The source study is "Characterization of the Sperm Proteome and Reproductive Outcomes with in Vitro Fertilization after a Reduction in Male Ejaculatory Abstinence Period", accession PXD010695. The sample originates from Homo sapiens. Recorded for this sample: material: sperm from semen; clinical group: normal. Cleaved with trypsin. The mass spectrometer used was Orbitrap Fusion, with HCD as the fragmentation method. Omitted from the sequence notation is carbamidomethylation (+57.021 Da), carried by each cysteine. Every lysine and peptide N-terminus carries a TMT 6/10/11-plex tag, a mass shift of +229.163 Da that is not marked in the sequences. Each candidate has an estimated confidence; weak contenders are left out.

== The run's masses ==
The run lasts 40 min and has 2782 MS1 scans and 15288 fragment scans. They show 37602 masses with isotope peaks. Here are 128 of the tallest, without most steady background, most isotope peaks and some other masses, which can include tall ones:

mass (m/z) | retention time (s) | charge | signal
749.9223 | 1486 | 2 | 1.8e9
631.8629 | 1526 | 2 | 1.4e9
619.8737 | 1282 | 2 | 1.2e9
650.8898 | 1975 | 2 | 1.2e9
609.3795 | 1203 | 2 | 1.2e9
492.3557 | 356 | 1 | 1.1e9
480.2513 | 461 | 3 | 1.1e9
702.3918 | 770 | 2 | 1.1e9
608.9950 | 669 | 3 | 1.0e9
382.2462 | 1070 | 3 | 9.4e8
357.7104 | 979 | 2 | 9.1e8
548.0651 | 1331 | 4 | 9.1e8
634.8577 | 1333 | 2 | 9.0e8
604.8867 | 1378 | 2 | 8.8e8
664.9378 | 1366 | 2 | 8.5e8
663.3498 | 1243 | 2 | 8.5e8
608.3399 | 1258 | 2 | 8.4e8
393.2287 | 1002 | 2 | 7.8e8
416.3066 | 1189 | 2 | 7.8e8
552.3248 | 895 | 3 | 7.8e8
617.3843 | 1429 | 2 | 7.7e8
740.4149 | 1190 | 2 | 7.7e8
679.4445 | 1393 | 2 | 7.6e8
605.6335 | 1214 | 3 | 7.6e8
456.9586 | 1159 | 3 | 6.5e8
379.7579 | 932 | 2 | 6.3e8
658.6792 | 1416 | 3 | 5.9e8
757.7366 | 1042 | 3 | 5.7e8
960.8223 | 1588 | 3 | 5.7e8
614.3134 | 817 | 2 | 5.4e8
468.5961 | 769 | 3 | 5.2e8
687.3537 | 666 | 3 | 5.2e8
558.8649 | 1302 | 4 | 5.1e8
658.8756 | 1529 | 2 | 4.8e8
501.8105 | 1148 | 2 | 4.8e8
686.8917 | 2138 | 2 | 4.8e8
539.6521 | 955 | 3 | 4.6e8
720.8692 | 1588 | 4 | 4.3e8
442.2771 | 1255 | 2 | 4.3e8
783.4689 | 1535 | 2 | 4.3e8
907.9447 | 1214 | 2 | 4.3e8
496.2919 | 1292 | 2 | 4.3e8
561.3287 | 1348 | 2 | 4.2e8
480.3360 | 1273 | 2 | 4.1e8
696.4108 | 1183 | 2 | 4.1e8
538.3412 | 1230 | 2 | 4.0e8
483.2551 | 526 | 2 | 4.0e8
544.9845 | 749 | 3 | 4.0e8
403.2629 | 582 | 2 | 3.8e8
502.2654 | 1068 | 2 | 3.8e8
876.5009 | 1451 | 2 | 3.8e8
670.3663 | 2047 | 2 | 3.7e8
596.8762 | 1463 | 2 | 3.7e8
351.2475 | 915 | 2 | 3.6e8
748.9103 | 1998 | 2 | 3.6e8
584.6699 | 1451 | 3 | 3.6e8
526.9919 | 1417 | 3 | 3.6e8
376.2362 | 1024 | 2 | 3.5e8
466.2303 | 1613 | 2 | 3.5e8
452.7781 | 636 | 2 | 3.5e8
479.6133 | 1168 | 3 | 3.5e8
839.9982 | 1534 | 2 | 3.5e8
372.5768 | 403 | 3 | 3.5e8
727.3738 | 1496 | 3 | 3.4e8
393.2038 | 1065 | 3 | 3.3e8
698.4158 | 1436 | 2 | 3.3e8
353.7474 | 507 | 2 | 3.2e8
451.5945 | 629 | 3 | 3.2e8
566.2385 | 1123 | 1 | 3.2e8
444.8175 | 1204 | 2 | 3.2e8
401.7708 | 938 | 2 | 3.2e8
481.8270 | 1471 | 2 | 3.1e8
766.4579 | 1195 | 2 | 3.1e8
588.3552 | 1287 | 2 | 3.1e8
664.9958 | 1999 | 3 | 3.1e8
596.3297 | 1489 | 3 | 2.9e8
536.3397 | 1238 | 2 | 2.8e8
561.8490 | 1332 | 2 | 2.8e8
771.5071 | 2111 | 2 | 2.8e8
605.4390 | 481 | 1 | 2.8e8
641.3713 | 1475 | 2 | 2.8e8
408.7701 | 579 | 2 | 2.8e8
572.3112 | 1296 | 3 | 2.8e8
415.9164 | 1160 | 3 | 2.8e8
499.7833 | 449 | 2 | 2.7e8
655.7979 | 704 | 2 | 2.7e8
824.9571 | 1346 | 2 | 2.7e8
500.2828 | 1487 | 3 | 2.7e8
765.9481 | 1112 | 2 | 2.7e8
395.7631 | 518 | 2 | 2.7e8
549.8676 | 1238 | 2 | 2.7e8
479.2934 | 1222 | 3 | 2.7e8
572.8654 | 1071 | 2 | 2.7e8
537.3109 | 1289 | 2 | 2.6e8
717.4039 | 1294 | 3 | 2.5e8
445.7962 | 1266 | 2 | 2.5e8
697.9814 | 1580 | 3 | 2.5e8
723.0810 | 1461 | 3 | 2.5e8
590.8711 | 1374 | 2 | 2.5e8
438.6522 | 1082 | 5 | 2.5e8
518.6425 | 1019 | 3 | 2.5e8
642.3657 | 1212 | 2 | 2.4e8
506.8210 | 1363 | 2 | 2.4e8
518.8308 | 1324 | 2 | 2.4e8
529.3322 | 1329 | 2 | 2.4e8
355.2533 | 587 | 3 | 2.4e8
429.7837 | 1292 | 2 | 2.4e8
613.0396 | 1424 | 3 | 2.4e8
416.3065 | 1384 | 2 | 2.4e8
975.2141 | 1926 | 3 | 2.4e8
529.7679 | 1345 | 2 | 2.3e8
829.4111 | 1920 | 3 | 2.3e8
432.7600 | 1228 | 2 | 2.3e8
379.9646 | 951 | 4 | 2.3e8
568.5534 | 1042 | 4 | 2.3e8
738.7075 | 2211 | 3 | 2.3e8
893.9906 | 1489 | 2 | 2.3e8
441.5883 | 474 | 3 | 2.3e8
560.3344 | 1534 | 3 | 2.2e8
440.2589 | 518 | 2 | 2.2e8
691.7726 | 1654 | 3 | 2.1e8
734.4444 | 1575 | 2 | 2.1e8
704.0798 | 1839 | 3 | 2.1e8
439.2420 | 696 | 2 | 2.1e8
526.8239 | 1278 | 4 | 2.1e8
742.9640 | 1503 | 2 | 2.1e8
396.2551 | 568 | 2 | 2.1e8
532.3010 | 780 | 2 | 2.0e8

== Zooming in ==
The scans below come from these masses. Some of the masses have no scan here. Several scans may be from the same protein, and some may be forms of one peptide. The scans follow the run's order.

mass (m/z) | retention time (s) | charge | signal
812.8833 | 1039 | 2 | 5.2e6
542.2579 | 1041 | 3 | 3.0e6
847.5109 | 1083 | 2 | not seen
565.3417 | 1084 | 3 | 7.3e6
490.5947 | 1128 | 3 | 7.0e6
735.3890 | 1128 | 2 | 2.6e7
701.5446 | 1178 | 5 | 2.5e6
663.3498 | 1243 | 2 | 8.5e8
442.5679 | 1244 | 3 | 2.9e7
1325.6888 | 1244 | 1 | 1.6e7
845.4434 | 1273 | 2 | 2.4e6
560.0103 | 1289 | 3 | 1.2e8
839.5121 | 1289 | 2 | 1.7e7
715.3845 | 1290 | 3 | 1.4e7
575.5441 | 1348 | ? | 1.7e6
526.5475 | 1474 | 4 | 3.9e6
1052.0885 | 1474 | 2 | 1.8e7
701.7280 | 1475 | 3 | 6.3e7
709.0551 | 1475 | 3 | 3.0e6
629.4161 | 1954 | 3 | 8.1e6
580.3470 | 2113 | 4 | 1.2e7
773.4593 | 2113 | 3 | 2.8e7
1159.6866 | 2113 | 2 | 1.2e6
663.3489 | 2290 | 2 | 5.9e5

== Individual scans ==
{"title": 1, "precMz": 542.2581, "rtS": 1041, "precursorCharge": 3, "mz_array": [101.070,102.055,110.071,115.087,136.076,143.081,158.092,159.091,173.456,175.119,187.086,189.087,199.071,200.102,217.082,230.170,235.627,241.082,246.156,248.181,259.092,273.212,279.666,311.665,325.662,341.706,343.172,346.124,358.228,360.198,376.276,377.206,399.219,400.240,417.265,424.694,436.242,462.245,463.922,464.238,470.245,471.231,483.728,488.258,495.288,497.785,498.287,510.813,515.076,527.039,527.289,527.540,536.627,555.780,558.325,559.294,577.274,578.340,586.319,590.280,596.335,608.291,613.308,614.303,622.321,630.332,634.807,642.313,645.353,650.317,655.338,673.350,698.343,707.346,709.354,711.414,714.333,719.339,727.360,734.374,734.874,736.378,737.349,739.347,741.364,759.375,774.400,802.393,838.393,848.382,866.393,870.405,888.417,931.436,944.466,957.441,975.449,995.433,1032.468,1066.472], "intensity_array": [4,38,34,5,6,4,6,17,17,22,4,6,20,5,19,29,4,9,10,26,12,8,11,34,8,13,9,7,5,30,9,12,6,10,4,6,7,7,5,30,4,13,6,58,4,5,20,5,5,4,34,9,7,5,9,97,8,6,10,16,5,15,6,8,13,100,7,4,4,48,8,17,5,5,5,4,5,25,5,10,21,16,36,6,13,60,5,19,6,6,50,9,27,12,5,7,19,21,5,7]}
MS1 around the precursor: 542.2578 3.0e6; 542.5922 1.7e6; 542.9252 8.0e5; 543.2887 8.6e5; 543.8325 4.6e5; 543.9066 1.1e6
First choice: M(+15.99)SWSEEAAQNAR (very high, 99%)
Source protein: Cysteine-rich secretory protein 1 (CRISP1, P54107)
Annotated peaks:
y1: 175.12
y2: 246.16
y3: 360.20
y4: 488.26
y5: 559.29
y6: 630.33
y7: 759.38
y8: 888.42
y9: 975.45
b1: 377.21
b2: 464.24
b3: 650.32
b4: 737.35
b5: 866.39
b6: 995.43
b7: 1066.47
y1-17: 158.09
y3-17: 343.17
y4-18: 470.25
y4-17: 471.23
y6-17: 613.31
y7-18: 741.36
y8-18: 870.41
y9-18: 957.44
b2-64: 400.24
b3-64: 586.32
b4-64: 673.35
b4-18: 719.34
b5-64: 802.39
b5-18: 848.38
b6-64: 931.44
a2: 436.24
a3: 622.32
a4: 709.35
a5: 838.39
int AA-28: 115.09
int AA: 143.08
int SE-28: 189.09
int SE-18: 199.07
int AQ: 200.10
int SE: 217.08
int EE-18: 241.08
int EE: 259.09
int SEE: 346.12
immonium Q: 101.07
immonium E: 102.06
immonium W: 159.09
intact tag: 230.17

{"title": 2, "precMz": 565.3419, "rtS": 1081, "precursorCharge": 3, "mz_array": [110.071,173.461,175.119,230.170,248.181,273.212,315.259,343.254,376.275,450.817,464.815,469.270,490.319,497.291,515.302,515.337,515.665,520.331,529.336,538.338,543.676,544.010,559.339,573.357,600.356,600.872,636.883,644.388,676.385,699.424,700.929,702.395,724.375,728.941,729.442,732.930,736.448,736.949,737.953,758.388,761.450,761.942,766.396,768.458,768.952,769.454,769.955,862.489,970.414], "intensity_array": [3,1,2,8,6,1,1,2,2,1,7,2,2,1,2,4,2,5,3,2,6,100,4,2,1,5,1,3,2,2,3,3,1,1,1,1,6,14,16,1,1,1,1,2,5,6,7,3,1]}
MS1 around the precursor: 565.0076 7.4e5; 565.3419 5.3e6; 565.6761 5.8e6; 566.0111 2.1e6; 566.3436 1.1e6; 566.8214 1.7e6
First choice: ILKDEM(+15.99)NK (high, 90%)
Source protein: Outer dense fiber protein 2 (ODF2, Q5BJF6)
Annotated peaks:
y1: 376.28
y2: 490.32
y4: 766.40
y7^2+: 676.39
b1: 343.25
b4^2+: 464.82
b5^2+: 529.34
y3-64: 573.36
y4-64: 702.40
y7-64^2+: 644.39
b5-18^2+: 520.33
a1: 315.26
precursor-64^3+: 544.01
precursor-18^3+: 559.34
intact tag: 230.17

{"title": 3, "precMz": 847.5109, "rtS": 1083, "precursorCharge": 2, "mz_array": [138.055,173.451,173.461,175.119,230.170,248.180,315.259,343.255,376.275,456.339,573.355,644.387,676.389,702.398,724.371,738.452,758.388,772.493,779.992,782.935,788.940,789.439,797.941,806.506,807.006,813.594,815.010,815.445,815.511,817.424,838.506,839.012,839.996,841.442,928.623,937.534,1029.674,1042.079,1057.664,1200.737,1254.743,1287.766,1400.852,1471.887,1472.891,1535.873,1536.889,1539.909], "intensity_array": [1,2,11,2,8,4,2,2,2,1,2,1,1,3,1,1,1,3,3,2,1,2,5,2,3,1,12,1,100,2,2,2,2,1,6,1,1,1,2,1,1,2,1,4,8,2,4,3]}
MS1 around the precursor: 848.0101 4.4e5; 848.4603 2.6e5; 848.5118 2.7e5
Same neutral mass as scan 2, in a different charge state and at about the same time. The peaks in common include scan 2's b1, y1 and y7^2+.
First choice: ILKDEM(+15.99)NK (high, 90%)
Source protein: Outer dense fiber protein 2 (ODF2, Q5BJF6)
Annotated peaks:
y1: 376.28
y7^2+: 676.39
b1: 343.26
b2: 456.34
b3: 813.59
b4: 928.62
b5: 1057.66
y3-64: 573.36
y4-64: 702.40
y5-64: 817.42
y7-64: 1287.77
y7-64^2+: 644.39
b7-64: 1254.74
a1: 315.26
a5: 1029.67
precursor-64^2+: 815.51
precursor-18^2+: 838.51
intact tag: 230.17
precursor-18^2+ isotope: 839.01

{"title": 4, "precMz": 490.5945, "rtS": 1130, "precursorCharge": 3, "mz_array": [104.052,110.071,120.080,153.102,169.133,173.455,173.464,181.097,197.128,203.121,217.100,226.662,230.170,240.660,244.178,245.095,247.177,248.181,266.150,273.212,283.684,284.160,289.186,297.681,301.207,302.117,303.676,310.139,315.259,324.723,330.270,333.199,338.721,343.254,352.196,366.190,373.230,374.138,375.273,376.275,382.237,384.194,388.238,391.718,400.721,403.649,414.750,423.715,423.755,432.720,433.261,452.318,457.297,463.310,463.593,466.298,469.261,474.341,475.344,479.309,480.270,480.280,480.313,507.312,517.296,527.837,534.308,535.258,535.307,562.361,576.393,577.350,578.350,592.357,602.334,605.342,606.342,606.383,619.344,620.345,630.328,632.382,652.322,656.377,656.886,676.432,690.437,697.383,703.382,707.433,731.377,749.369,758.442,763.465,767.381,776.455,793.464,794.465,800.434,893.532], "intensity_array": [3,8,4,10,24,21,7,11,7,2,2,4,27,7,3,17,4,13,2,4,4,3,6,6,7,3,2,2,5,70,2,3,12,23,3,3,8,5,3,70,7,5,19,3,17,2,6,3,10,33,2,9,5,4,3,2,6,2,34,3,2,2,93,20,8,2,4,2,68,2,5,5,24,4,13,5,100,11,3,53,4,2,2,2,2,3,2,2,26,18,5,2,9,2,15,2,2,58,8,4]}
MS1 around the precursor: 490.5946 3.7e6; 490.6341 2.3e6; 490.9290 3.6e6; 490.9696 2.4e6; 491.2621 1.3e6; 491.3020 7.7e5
First choice: ASFAPM(+15.99)EDK (very high, 99%)
Source protein: Outer dense fiber protein 2 (ODF2, Q5BJF6)
Annotated peaks:
y1: 376.28
y3: 620.35
y4: 767.38
y4^2+: 384.19
y5^2+: 432.72
b1: 301.21
b2: 388.24
b3: 535.31
b4: 606.34
y3-18: 602.33
y4-64: 703.38
y4-18: 749.37
y4-64^2+: 352.20
y5-64: 800.43
y5-64^2+: 400.72
y5-18^2+: 423.72
b3-18: 517.30
a1: 273.21
a3: 507.31
a4: 578.35
precursor-64^3+: 469.26
int PM(+15.99)E: 374.14
immonium M: 104.05
immonium F: 120.08
intact tag: 230.17
Probable second peptide in the scan: IHPVSTMVK (3+), giving y2 475.34, b2 480.31, y3 606.38, b4 676.43, y4 707.43, b5 763.47, y5 794.47, y6 893.53

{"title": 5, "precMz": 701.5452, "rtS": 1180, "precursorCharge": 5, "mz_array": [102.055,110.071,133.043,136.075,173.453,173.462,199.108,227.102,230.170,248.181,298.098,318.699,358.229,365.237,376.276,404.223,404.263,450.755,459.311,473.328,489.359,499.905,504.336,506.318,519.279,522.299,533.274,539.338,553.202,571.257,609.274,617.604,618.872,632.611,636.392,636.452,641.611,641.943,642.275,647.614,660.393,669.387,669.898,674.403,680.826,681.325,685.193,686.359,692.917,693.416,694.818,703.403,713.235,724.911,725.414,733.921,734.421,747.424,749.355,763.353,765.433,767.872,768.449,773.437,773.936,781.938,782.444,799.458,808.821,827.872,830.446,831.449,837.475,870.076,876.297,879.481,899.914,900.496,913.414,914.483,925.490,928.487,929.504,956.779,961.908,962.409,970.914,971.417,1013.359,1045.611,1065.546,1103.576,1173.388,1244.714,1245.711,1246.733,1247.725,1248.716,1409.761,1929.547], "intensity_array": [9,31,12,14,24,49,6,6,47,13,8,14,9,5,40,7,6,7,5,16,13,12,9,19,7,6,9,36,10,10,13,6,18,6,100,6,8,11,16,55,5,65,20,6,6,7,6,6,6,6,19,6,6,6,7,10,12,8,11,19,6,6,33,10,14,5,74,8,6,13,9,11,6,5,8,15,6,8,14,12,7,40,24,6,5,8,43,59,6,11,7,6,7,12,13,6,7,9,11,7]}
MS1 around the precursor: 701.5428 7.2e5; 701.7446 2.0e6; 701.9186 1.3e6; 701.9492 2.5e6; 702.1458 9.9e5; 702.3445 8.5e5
First choice: YLYVCHYCHEGNDPETKNEPYK (very high, 99%)
Source protein: Cysteine-rich secretory protein 1 (CRISP1, P54107)
Annotated peaks:
y1: 376.28
y2: 539.34
y3: 636.39
y3^2+: 318.70
y4: 765.43
y5: 879.48
y6^2+: 618.87
y8^2+: 733.92
y9^2+: 782.44
y12^2+: 925.49
b2: 506.32
b3: 669.39
b4: 768.45
b5: 928.49
b6: 1065.55
b6^2+: 533.27
b8^2+: 694.82
b9^2+: 763.35
b10^2+: 827.87
b11^3+: 571.26
b12^2+: 913.41
b12^3+: 609.27
b13^2+: 970.91
b13^3+: 647.61
b19^3+: 956.78
y4-18: 747.42
y7-18^2+: 660.39
y8-18^2+: 724.91
y8-17^2+: 725.41
y9-18^2+: 773.44
y9-17^2+: 773.94
y10-17^2+: 831.45
b13-18^2+: 961.91
b13-17^2+: 962.41
a1: 365.24
int PE-28: 199.11
int PE: 227.10
int CH: 298.10
int TK: 459.31
int PETKN: 799.46
immonium E: 102.06
immonium H: 110.07
immonium C(cam): 133.04
immonium Y: 136.08
intact tag: 230.17
y8^2+ isotope: 734.42
b13^2+ isotope: 971.42

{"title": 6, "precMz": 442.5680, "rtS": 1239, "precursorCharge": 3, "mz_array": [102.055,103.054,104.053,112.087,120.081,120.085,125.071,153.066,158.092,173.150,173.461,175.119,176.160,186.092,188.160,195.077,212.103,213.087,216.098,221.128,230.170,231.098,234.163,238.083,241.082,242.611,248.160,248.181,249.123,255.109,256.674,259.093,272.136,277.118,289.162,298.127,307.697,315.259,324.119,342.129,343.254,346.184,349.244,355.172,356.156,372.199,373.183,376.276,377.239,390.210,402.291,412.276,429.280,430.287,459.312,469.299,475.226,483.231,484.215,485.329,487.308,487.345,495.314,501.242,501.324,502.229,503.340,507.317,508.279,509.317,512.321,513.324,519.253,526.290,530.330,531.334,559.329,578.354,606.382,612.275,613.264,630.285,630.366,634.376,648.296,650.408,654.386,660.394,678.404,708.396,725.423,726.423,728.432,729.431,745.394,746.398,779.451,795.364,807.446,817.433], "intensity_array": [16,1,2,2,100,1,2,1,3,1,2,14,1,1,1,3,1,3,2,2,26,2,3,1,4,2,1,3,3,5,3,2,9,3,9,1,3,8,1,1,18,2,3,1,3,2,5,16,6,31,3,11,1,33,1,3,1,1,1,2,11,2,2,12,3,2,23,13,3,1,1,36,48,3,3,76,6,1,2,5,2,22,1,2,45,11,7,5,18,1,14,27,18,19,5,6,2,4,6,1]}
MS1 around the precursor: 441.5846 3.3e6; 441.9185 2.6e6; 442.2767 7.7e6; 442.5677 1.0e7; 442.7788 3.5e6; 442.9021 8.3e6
First choice: LSTFEETNR (very high, 99%)
Source protein: Outer dense fiber protein 2 (ODF2, Q5BJF6)
Annotated peaks:
y1: 175.12
y2: 289.16
y3: 390.21
y4: 519.25
y5: 648.30
y6: 795.36
b1: 343.25
b2: 430.29
b3: 531.33
b4: 678.40
b5: 807.45
y1-17: 158.09
y2-17: 272.14
y3-18: 372.20
y3-17: 373.18
y4-18: 501.24
y4-17: 502.23
y5-18: 630.29
b2-18: 412.28
b3-18: 513.32
b4-18: 660.39
a1: 315.26
a2: 402.29
a3: 503.34
a4: 650.41
a5: 779.45
int ET-18: 213.09
int TN: 216.10
int TF-28: 221.13
int ET: 231.10
int EE-18: 241.08
int TF: 249.12
int EE: 259.09
int FE: 277.12
immonium E: 102.06
immonium R-17: 112.09
immonium F: 120.08
intact tag: 230.17

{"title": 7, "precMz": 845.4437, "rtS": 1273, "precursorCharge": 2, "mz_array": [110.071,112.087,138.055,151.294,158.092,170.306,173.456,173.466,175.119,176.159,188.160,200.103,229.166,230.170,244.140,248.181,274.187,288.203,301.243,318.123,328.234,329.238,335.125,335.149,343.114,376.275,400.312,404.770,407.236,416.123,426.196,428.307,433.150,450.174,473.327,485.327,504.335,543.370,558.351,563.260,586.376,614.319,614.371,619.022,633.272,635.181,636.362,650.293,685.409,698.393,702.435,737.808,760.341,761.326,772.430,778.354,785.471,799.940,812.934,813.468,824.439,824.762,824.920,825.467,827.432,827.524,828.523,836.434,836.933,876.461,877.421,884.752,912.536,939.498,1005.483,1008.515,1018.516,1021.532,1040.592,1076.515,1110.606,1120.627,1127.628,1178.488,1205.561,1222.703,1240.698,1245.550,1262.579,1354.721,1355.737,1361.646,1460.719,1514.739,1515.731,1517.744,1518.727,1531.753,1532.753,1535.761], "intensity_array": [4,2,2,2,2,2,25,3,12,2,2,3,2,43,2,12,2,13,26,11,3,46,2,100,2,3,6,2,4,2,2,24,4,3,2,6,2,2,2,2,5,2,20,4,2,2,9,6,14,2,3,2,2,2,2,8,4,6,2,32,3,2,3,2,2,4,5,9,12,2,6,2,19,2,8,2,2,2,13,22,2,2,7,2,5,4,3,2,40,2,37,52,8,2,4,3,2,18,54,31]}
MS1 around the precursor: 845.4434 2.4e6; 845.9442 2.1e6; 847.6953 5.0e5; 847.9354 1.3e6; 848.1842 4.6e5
First choice: VVGEAQVQSLDCR (very high, 99%)
Source protein: Interferon regulatory factor 9 (IRF9, Q00978)
Annotated peaks:
y1: 175.12
y2: 335.15
y3: 450.17
y4: 563.26
y5: 650.29
y6: 778.35
y7: 877.42
y8: 1005.48
y9: 1076.52
y10: 1205.56
y11: 1262.58
y12: 1361.65
b1: 329.24
b2: 428.31
b3: 485.33
b4: 614.37
b5: 685.41
b6: 813.47
b7: 912.54
b8: 1040.59
b9: 1127.63
b10: 1240.70
b11: 1355.74
y1-17: 158.09
y2-17: 318.12
y3-17: 433.15
y5-17: 633.27
y6-18: 760.34
y6-17: 761.33
y11-17: 1245.55
b9-17: 1110.61
b10-18: 1222.70
a1: 301.24
a2: 400.31
a4: 586.38
a6: 785.47
precursor-18^2+: 836.43
precursor-17^2+: 836.93
int AQ: 200.10
immonium R-17: 112.09
intact tag: 230.17

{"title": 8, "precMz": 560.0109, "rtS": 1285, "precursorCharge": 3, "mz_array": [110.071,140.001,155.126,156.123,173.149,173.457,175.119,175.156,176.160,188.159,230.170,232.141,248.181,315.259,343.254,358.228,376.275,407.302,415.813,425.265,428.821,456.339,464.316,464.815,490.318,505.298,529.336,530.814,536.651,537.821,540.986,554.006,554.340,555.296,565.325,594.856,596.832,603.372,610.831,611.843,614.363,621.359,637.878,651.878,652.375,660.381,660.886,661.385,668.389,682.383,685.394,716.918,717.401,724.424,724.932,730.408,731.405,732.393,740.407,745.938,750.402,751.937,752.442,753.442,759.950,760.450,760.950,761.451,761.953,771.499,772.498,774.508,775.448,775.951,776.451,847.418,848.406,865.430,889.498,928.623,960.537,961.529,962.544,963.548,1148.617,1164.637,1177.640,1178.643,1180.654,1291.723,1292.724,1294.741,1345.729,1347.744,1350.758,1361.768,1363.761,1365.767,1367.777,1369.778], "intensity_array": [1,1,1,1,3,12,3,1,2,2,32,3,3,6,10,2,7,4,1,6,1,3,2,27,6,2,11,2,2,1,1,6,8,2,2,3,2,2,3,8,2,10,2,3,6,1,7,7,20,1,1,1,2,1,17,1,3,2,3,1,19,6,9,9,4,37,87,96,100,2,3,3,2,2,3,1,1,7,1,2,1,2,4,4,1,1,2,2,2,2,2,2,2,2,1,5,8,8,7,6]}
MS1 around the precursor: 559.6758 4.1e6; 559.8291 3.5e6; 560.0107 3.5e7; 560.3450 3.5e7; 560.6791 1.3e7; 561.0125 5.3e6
Compared with scan 2, the neutral mass is about 15.99 Da lighter. The peaks in common include that scan's b1, b4^2+, b5^2+, y1 and y2. Shifted by that mass, divided by the ion's charge: scan 2's y4 to 750.40, y7^2+ to 668.39.
First choice: ILKDEMNK (very high, 99%)
Source protein: Outer dense fiber protein 2 (ODF2, Q5BJF6)
Annotated peaks:
y1: 376.28
y2: 490.32
y3: 621.36
y4: 750.40
y5: 865.43
y6^2+: 611.84
y7^2+: 668.39
b1: 343.25
b2: 456.34
b3^2+: 407.30
b4: 928.62
b4^2+: 464.82
b5^2+: 529.34
b6^2+: 594.86
b7^2+: 651.88
y4-18: 732.39
y5-18: 847.42
y5-17: 848.41
a1: 315.26
precursor-18^3+: 554.01
precursor-17^3+: 554.34
intact tag: 230.17

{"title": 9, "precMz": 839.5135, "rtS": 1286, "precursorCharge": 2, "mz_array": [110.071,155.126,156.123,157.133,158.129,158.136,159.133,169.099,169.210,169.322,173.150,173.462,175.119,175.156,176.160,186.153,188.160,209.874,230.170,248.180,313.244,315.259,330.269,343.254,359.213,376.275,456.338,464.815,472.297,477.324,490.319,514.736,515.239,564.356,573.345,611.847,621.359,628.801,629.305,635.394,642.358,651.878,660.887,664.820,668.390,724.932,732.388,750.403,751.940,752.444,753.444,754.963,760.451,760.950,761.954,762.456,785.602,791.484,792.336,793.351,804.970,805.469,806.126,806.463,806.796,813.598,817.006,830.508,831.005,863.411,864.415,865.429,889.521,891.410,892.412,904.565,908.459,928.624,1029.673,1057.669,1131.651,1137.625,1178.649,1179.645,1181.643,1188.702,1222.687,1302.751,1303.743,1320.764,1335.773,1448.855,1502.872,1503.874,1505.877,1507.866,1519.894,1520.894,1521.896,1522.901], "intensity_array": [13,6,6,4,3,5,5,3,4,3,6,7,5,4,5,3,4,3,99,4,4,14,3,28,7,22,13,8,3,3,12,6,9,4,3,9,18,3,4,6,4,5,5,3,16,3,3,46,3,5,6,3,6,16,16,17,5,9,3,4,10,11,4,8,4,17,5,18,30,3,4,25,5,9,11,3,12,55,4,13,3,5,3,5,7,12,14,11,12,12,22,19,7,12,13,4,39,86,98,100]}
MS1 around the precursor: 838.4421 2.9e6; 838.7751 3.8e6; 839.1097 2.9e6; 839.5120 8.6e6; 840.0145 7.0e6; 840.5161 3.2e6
The same neutral mass as scan 8, in a different charge state and at about the same time. Shared peaks include that scan's b7^2+, y1, y2, y3, y4, y5, y6^2+ and y7^2+.
First choice: ILKDEMNK (very high, 99%)
Source protein: Outer dense fiber protein 2 (ODF2, Q5BJF6)
Annotated peaks:
y1: 376.28
y2: 490.32
y3: 621.36
y4: 750.40
y5: 865.43
y6: 1222.69
y6^2+: 611.85
y7: 1335.77
y7^2+: 668.39
b1: 343.25
b2: 456.34
b3: 813.60
b4: 928.62
b4^2+: 464.82
b5: 1057.67
b6: 1188.70
b7: 1302.75
b7^2+: 651.88
y4-18: 732.39
a1: 315.26
a3: 785.60
a5: 1029.67
precursor-18^2+: 830.51
precursor-17^2+: 831.01
intact tag: 230.17
b7 isotope: 1303.74

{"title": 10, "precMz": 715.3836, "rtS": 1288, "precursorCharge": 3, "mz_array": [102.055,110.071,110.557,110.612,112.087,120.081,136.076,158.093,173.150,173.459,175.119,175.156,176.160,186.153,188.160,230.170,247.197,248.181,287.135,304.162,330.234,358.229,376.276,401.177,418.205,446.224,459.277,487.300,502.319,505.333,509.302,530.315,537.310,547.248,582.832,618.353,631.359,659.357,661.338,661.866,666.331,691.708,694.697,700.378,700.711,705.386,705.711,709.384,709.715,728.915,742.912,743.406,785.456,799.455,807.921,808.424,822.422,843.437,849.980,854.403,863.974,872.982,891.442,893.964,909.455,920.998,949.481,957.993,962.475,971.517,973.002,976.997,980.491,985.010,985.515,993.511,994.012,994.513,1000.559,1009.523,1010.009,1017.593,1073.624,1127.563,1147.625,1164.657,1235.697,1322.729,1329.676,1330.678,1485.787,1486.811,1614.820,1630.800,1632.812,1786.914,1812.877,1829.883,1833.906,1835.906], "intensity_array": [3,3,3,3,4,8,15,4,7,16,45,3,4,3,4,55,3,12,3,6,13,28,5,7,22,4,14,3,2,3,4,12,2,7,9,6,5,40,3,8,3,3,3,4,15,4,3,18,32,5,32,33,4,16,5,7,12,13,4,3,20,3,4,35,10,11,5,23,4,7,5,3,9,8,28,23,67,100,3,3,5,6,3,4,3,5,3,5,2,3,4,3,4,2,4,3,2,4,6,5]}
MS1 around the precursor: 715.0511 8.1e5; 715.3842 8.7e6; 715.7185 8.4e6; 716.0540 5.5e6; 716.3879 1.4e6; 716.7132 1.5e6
First choice: QTAEYSAFKLENER (very high, 99%)
Source protein: Outer dense fiber protein 2 (ODF2, Q5BJF6)
Annotated peaks:
y1: 175.12
y2: 304.16
y3: 418.21
y4: 547.25
y6: 1017.59
y6^2+: 509.30
y7: 1164.66
y7^2+: 582.83
y8: 1235.70
y8^2+: 618.35
y9: 1322.73
y9^2+: 661.87
y10: 1485.79
y10^2+: 743.41
y11^2+: 807.92
y12^2+: 843.44
y13: 1786.91
y13^2+: 893.96
b1: 358.23
b2: 459.28
b3: 530.32
b4: 659.36
b5: 822.42
b6: 909.46
b7: 980.49
b8: 1127.56
b9^2+: 742.91
b10^2+: 799.46
b11^2+: 863.97
b12^2+: 921.00
b13^2+: 985.52
y1-17: 158.09
y2-17: 287.14
y3-17: 401.18
y6-17: 1000.56
y7-17: 1147.63
b6-18: 891.44
b7-18: 962.48
b13-17^2+: 977.00
a1: 330.23
a3: 502.32
a4: 631.36
precursor-18^3+: 709.38
precursor-17^3+: 709.72
int FK: 505.33
immonium E: 102.06
immonium R-17: 112.09
immonium F: 120.08
immonium Y: 136.08
intact tag: 230.17
y11^2+ isotope: 808.42

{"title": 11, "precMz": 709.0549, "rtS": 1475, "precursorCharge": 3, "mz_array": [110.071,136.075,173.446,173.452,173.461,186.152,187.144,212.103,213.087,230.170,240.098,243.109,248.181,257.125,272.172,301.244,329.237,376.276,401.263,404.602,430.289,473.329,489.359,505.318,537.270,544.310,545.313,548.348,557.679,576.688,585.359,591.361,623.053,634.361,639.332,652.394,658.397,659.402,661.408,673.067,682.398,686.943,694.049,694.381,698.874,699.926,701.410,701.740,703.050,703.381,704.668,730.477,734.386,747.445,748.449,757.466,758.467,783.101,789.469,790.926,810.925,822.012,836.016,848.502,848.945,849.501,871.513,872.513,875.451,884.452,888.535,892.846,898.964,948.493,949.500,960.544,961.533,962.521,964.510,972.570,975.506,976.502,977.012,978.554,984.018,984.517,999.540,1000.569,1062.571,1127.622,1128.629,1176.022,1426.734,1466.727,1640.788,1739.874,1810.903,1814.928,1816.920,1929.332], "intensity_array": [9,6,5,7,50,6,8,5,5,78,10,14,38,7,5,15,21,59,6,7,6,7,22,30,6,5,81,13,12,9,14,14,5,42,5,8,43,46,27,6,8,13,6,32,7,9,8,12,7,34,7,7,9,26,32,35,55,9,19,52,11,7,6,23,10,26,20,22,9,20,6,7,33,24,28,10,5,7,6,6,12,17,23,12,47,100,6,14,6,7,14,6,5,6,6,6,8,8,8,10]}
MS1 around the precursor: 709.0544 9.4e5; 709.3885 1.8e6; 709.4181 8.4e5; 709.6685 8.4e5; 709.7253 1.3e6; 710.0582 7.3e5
First choice: unassigned

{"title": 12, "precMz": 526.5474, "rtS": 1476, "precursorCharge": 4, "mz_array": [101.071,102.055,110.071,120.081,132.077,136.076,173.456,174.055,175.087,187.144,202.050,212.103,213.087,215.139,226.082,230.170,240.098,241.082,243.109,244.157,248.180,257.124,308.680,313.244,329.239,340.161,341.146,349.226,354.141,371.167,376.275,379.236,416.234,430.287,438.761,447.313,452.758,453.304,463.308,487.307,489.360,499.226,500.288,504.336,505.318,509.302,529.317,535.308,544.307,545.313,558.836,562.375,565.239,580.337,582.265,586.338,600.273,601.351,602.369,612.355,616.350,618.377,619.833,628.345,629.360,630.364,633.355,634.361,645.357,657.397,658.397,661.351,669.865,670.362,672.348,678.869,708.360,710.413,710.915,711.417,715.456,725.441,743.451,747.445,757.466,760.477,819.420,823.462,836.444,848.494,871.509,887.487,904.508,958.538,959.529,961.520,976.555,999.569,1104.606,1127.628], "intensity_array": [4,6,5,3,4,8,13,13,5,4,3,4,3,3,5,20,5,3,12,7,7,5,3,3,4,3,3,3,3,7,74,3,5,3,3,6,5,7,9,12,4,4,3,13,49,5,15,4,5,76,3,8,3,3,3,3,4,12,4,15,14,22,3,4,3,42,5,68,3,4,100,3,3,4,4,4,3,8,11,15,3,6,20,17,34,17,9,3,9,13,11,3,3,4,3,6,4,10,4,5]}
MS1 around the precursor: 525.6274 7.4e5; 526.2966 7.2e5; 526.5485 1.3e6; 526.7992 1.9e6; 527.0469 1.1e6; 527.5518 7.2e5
First choice: VTDLVNQQQTLEEK (very high, 99%)
Source protein: Outer dense fiber protein 2 (ODF2, Q5BJF6)
Annotated peaks:
y1: 376.28
y2: 505.32
y3: 634.36
y4: 747.45
y5: 848.49
y6: 976.56
y7: 1104.61
b1: 329.24
b2: 430.29
b3: 545.31
b4: 658.40
b5: 757.47
b6: 871.51
b7: 999.57
b8: 1127.63
y2-18: 487.31
y2-18^2+: 244.16
y3-18: 616.35
y3-18^2+: 308.68
y5-17^2+: 416.23
y6-18: 958.54
y6-17: 959.53
int TL-28: 187.14
int TL: 215.14
int NQ: 243.11
int QQ: 257.12
int NQQ: 371.17
int NQQQ: 499.23
immonium Q: 101.07
immonium E: 102.06
intact tag: 230.17

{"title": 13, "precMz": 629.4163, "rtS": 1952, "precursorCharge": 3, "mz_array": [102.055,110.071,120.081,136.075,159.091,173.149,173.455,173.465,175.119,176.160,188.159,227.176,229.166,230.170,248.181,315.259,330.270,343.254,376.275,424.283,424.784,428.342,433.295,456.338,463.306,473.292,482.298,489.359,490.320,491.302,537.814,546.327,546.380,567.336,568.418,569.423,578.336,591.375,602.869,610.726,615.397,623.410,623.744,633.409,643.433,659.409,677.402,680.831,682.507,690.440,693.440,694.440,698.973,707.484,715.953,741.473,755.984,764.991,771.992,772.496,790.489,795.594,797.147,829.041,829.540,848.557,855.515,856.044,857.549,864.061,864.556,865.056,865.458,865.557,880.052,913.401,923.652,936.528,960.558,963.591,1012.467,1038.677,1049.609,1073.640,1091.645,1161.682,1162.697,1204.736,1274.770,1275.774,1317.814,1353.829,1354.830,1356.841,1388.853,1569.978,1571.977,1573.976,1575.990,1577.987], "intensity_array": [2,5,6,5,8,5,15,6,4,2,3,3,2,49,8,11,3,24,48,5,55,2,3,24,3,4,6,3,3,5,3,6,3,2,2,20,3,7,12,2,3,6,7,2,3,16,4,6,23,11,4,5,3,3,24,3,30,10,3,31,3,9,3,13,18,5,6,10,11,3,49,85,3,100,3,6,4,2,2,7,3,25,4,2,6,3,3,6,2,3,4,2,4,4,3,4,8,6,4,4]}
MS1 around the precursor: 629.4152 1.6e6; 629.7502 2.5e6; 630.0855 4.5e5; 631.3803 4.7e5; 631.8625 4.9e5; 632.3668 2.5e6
First choice: LLLLLQDKDK (very high, 99%)
Source protein: Outer dense fiber protein 2 (ODF2, Q5BJF6)
Annotated peaks:
y1: 376.28
y2: 491.30
y3: 848.56
y3^2+: 424.78
y4: 963.59
y4^2+: 482.30
y5: 1091.65
y5^2+: 546.33
y6: 1204.74
y6^2+: 602.87
y7: 1317.81
y7^2+: 659.41
y8^2+: 715.95
y9^2+: 772.50
b1: 343.25
b2: 456.34
b3: 569.42
b4: 682.51
b5: 795.59
b6: 923.65
b7: 1038.68
b9^2+: 755.98
y2-18: 473.29
y5-18: 1073.64
y5-17^2+: 537.81
a1: 315.26
a2: 428.34
precursor-18^3+: 623.41
precursor-17^3+: 623.74
int LL: 227.18
intact tag: 230.17

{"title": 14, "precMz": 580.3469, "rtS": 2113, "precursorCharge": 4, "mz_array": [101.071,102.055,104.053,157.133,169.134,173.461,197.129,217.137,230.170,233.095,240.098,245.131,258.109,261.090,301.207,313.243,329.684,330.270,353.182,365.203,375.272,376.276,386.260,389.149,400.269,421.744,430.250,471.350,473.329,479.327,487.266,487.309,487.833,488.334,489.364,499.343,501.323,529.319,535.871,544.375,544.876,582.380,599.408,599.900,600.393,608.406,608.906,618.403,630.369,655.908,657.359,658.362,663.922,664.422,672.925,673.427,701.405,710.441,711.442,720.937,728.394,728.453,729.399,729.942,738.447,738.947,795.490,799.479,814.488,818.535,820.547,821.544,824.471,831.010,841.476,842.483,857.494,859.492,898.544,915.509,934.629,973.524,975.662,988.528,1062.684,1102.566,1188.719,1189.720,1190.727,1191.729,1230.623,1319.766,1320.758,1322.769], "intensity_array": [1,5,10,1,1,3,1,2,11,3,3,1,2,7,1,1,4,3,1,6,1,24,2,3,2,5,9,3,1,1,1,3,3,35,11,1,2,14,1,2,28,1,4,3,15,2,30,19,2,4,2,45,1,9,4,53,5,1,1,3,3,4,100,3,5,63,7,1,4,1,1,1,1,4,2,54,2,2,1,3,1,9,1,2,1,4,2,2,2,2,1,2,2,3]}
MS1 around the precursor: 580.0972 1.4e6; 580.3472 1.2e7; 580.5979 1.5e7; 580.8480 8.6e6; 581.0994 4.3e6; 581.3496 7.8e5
First choice: AEVEAIMEQLKELK (very high, 99%)
Source protein: Outer dense fiber protein 2 (ODF2, Q5BJF6)
Annotated peaks:
y1: 376.28
y2: 489.36
y3: 618.40
y4: 975.66
y4^2+: 488.33
y5^2+: 544.88
y6^2+: 608.91
y7^2+: 673.43
y8^2+: 738.95
y9^2+: 795.49
y10^2+: 831.01
b1: 301.21
b2: 430.25
b3: 529.32
b4: 658.36
b5: 729.40
b6: 842.48
b7: 973.52
b8: 1102.57
b9: 1230.62
b12^2+: 915.51
y2-18: 471.35
y3-18: 600.39
y4-18^2+: 479.33
y5-18^2+: 535.87
y6-18^2+: 599.90
y7-18^2+: 664.42
y8-18^2+: 729.94
b6-18: 824.47
a3: 501.32
a4: 630.37
a5: 701.41
a6: 814.49
int IM-28: 217.14
int ME-28: 233.10
int EQ-18: 240.10
int IM: 245.13
int EQ: 258.11
int ME: 261.09
int MEQ: 389.15
int KE: 487.31
int QLK: 599.41
int EQLK: 728.45
immonium Q: 101.07
immonium E: 102.06
immonium M: 104.05
intact tag: 230.17

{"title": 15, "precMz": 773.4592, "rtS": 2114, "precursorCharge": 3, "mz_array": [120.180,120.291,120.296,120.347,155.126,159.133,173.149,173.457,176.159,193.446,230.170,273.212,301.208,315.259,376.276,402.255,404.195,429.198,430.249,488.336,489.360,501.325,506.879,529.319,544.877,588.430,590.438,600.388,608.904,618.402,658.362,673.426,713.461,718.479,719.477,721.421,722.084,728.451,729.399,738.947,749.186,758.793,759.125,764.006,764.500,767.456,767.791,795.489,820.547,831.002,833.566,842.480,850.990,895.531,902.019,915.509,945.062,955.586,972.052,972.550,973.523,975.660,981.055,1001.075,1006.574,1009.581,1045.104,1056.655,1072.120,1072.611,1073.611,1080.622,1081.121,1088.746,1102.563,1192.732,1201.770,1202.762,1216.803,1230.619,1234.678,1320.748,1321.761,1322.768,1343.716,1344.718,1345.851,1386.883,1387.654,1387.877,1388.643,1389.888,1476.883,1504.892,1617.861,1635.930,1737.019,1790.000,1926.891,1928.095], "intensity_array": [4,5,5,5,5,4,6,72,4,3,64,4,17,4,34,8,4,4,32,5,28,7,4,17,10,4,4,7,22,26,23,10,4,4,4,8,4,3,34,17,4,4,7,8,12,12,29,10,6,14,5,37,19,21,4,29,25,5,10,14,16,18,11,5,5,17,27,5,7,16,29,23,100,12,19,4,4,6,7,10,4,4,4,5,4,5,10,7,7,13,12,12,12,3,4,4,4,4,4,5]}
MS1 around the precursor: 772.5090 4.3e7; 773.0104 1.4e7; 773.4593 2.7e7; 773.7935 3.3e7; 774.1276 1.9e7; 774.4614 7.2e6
Same neutral mass as scan 14, at another charge and at about the same time. The peaks in common include scan 14's y4, y4^2+, y5^2+, y6^2+, y7^2+, y8^2+, y9^2+ and y10^2+.
First choice: AEVEAIMEQLKELK (very high, 99%)
Source protein: Outer dense fiber protein 2 (ODF2, Q5BJF6)
Annotated peaks:
y1: 376.28
y2: 489.36
y3: 618.40
y4: 975.66
y4^2+: 488.34
y5: 1088.75
y5^2+: 544.88
y6: 1216.80
y6^2+: 608.90
y7: 1345.85
y7^2+: 673.43
y8: 1476.88
y8^2+: 738.95
y9^2+: 795.49
y10^2+: 831.00
y11^2+: 895.53
y12^2+: 945.06
y13^2+: 1009.58
b1: 301.21
b2: 430.25
b3: 529.32
b4: 658.36
b5: 729.40
b6: 842.48
b7: 973.52
b8: 1102.56
b9: 1230.62
b10: 1343.72
b11^2+: 850.99
b12^2+: 915.51
b13^2+: 972.05
y3-18: 600.39
y13-17^2+: 1001.08
a1: 273.21
a2: 402.26
a3: 501.33
precursor-18^3+: 767.46
precursor-17^3+: 767.79
int EVEA: 429.20
int EQLK: 728.45
intact tag: 230.17
b13^2+ isotope: 972.55
b10 isotope: 1344.72

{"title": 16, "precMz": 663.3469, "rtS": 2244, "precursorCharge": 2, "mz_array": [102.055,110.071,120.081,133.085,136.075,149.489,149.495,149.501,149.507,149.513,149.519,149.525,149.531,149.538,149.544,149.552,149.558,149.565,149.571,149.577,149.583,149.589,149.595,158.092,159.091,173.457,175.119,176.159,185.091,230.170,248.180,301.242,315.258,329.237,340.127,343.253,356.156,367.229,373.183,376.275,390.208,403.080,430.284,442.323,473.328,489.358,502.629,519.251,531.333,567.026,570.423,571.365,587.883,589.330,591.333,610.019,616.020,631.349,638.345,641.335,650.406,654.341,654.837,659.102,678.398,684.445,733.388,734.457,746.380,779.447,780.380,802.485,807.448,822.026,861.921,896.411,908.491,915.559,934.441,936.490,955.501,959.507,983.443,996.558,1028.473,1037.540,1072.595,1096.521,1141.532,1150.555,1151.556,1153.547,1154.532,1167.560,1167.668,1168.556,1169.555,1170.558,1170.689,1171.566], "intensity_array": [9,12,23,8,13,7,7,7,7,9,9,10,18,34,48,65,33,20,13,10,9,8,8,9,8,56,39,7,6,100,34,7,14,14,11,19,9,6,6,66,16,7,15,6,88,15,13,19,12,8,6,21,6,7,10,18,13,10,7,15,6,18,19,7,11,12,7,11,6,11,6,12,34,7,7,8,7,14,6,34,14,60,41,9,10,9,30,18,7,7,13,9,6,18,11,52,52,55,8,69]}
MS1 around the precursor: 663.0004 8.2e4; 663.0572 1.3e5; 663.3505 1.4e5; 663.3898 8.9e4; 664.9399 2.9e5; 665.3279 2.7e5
Same neutral mass as scan 6, in a different charge state, but 17 min later. Shared peaks include that scan's b1, b2, b3, b4, b5, y1, y3 and y4.
First choice: LSTFEETNR (very high, 99%)
Source protein: Outer dense fiber protein 2 (ODF2, Q5BJF6)
Annotated peaks:
y1: 175.12
y3: 390.21
y4: 519.25
y7: 896.41
y8: 983.44
b1: 343.25
b2: 430.28
b3: 531.33
b4: 678.40
b5: 807.45
b6: 936.49
b7: 1037.54
b8: 1151.56
y1-17: 158.09
y3-17: 373.18
a1: 315.26
a4: 650.41
a5: 779.45
a6: 908.49
precursor-18^2+: 654.34
precursor-17^2+: 654.84
immonium E: 102.06
immonium F: 120.08
intact tag: 230.17
Probable second peptide in the scan: LVELCDLIESIPK (3+), giving y1 376.28, b2 442.32, y2 473.33, b3 571.37, b4 684.45, y5 802.49, b6 959.51, b7 1072.60

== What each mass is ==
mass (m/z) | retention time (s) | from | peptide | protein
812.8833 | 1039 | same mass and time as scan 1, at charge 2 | M(+15.99)SWSEEAAQNAR | CRISP1
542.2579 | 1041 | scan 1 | M(+15.99)SWSEEAAQNAR | CRISP1
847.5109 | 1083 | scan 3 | ILKDEM(+15.99)NK | ODF2
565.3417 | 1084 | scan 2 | ILKDEM(+15.99)NK | ODF2
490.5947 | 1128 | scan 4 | ASFAPM(+15.99)EDK | ODF2
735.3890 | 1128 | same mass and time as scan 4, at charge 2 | ASFAPM(+15.99)EDK | ODF2
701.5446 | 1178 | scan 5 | YLYVCHYCHEGNDPETKNEPYK | CRISP1
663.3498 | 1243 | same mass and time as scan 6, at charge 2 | LSTFEETNR | ODF2
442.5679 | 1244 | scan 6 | LSTFEETNR | ODF2
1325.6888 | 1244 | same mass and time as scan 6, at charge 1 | LSTFEETNR | ODF2
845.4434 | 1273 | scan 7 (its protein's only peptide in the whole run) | VVGEAQVQSLDCR | IRF9 (rests on one peptide)
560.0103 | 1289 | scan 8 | ILKDEMNK | ODF2
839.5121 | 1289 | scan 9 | ILKDEMNK | ODF2
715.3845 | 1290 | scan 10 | QTAEYSAFKLENER | ODF2
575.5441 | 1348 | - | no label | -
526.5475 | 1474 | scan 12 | VTDLVNQQQTLEEK | ODF2
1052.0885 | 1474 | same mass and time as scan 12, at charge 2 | VTDLVNQQQTLEEK | ODF2
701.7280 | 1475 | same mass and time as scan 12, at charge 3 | VTDLVNQQQTLEEK | ODF2
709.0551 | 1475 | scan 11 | no label | -
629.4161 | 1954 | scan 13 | LLLLLQDKDK | ODF2
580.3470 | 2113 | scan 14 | AEVEAIMEQLKELK | ODF2
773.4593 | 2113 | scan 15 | AEVEAIMEQLKELK | ODF2
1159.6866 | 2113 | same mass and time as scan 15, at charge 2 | AEVEAIMEQLKELK | ODF2
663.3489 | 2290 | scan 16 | LSTFEETNR | ODF2

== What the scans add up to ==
- Scans 1 and 5: 2 peptides of Cysteine-rich secretory protein 1 (CRISP1, P54107). These scans cover residues 65-76 and 169-190 of its 249 residues.
- Scans 2, 3, 4, 6, 8, 9, 10, 12, 13, 14, 15 and 16: 7 peptides of Outer dense fiber protein 2 (ODF2, Q5BJF6). These scans cover residues 260-268, 307-316, 379-392, 469-482, 497-510, 513-521 and 573-580 of its 829 residues.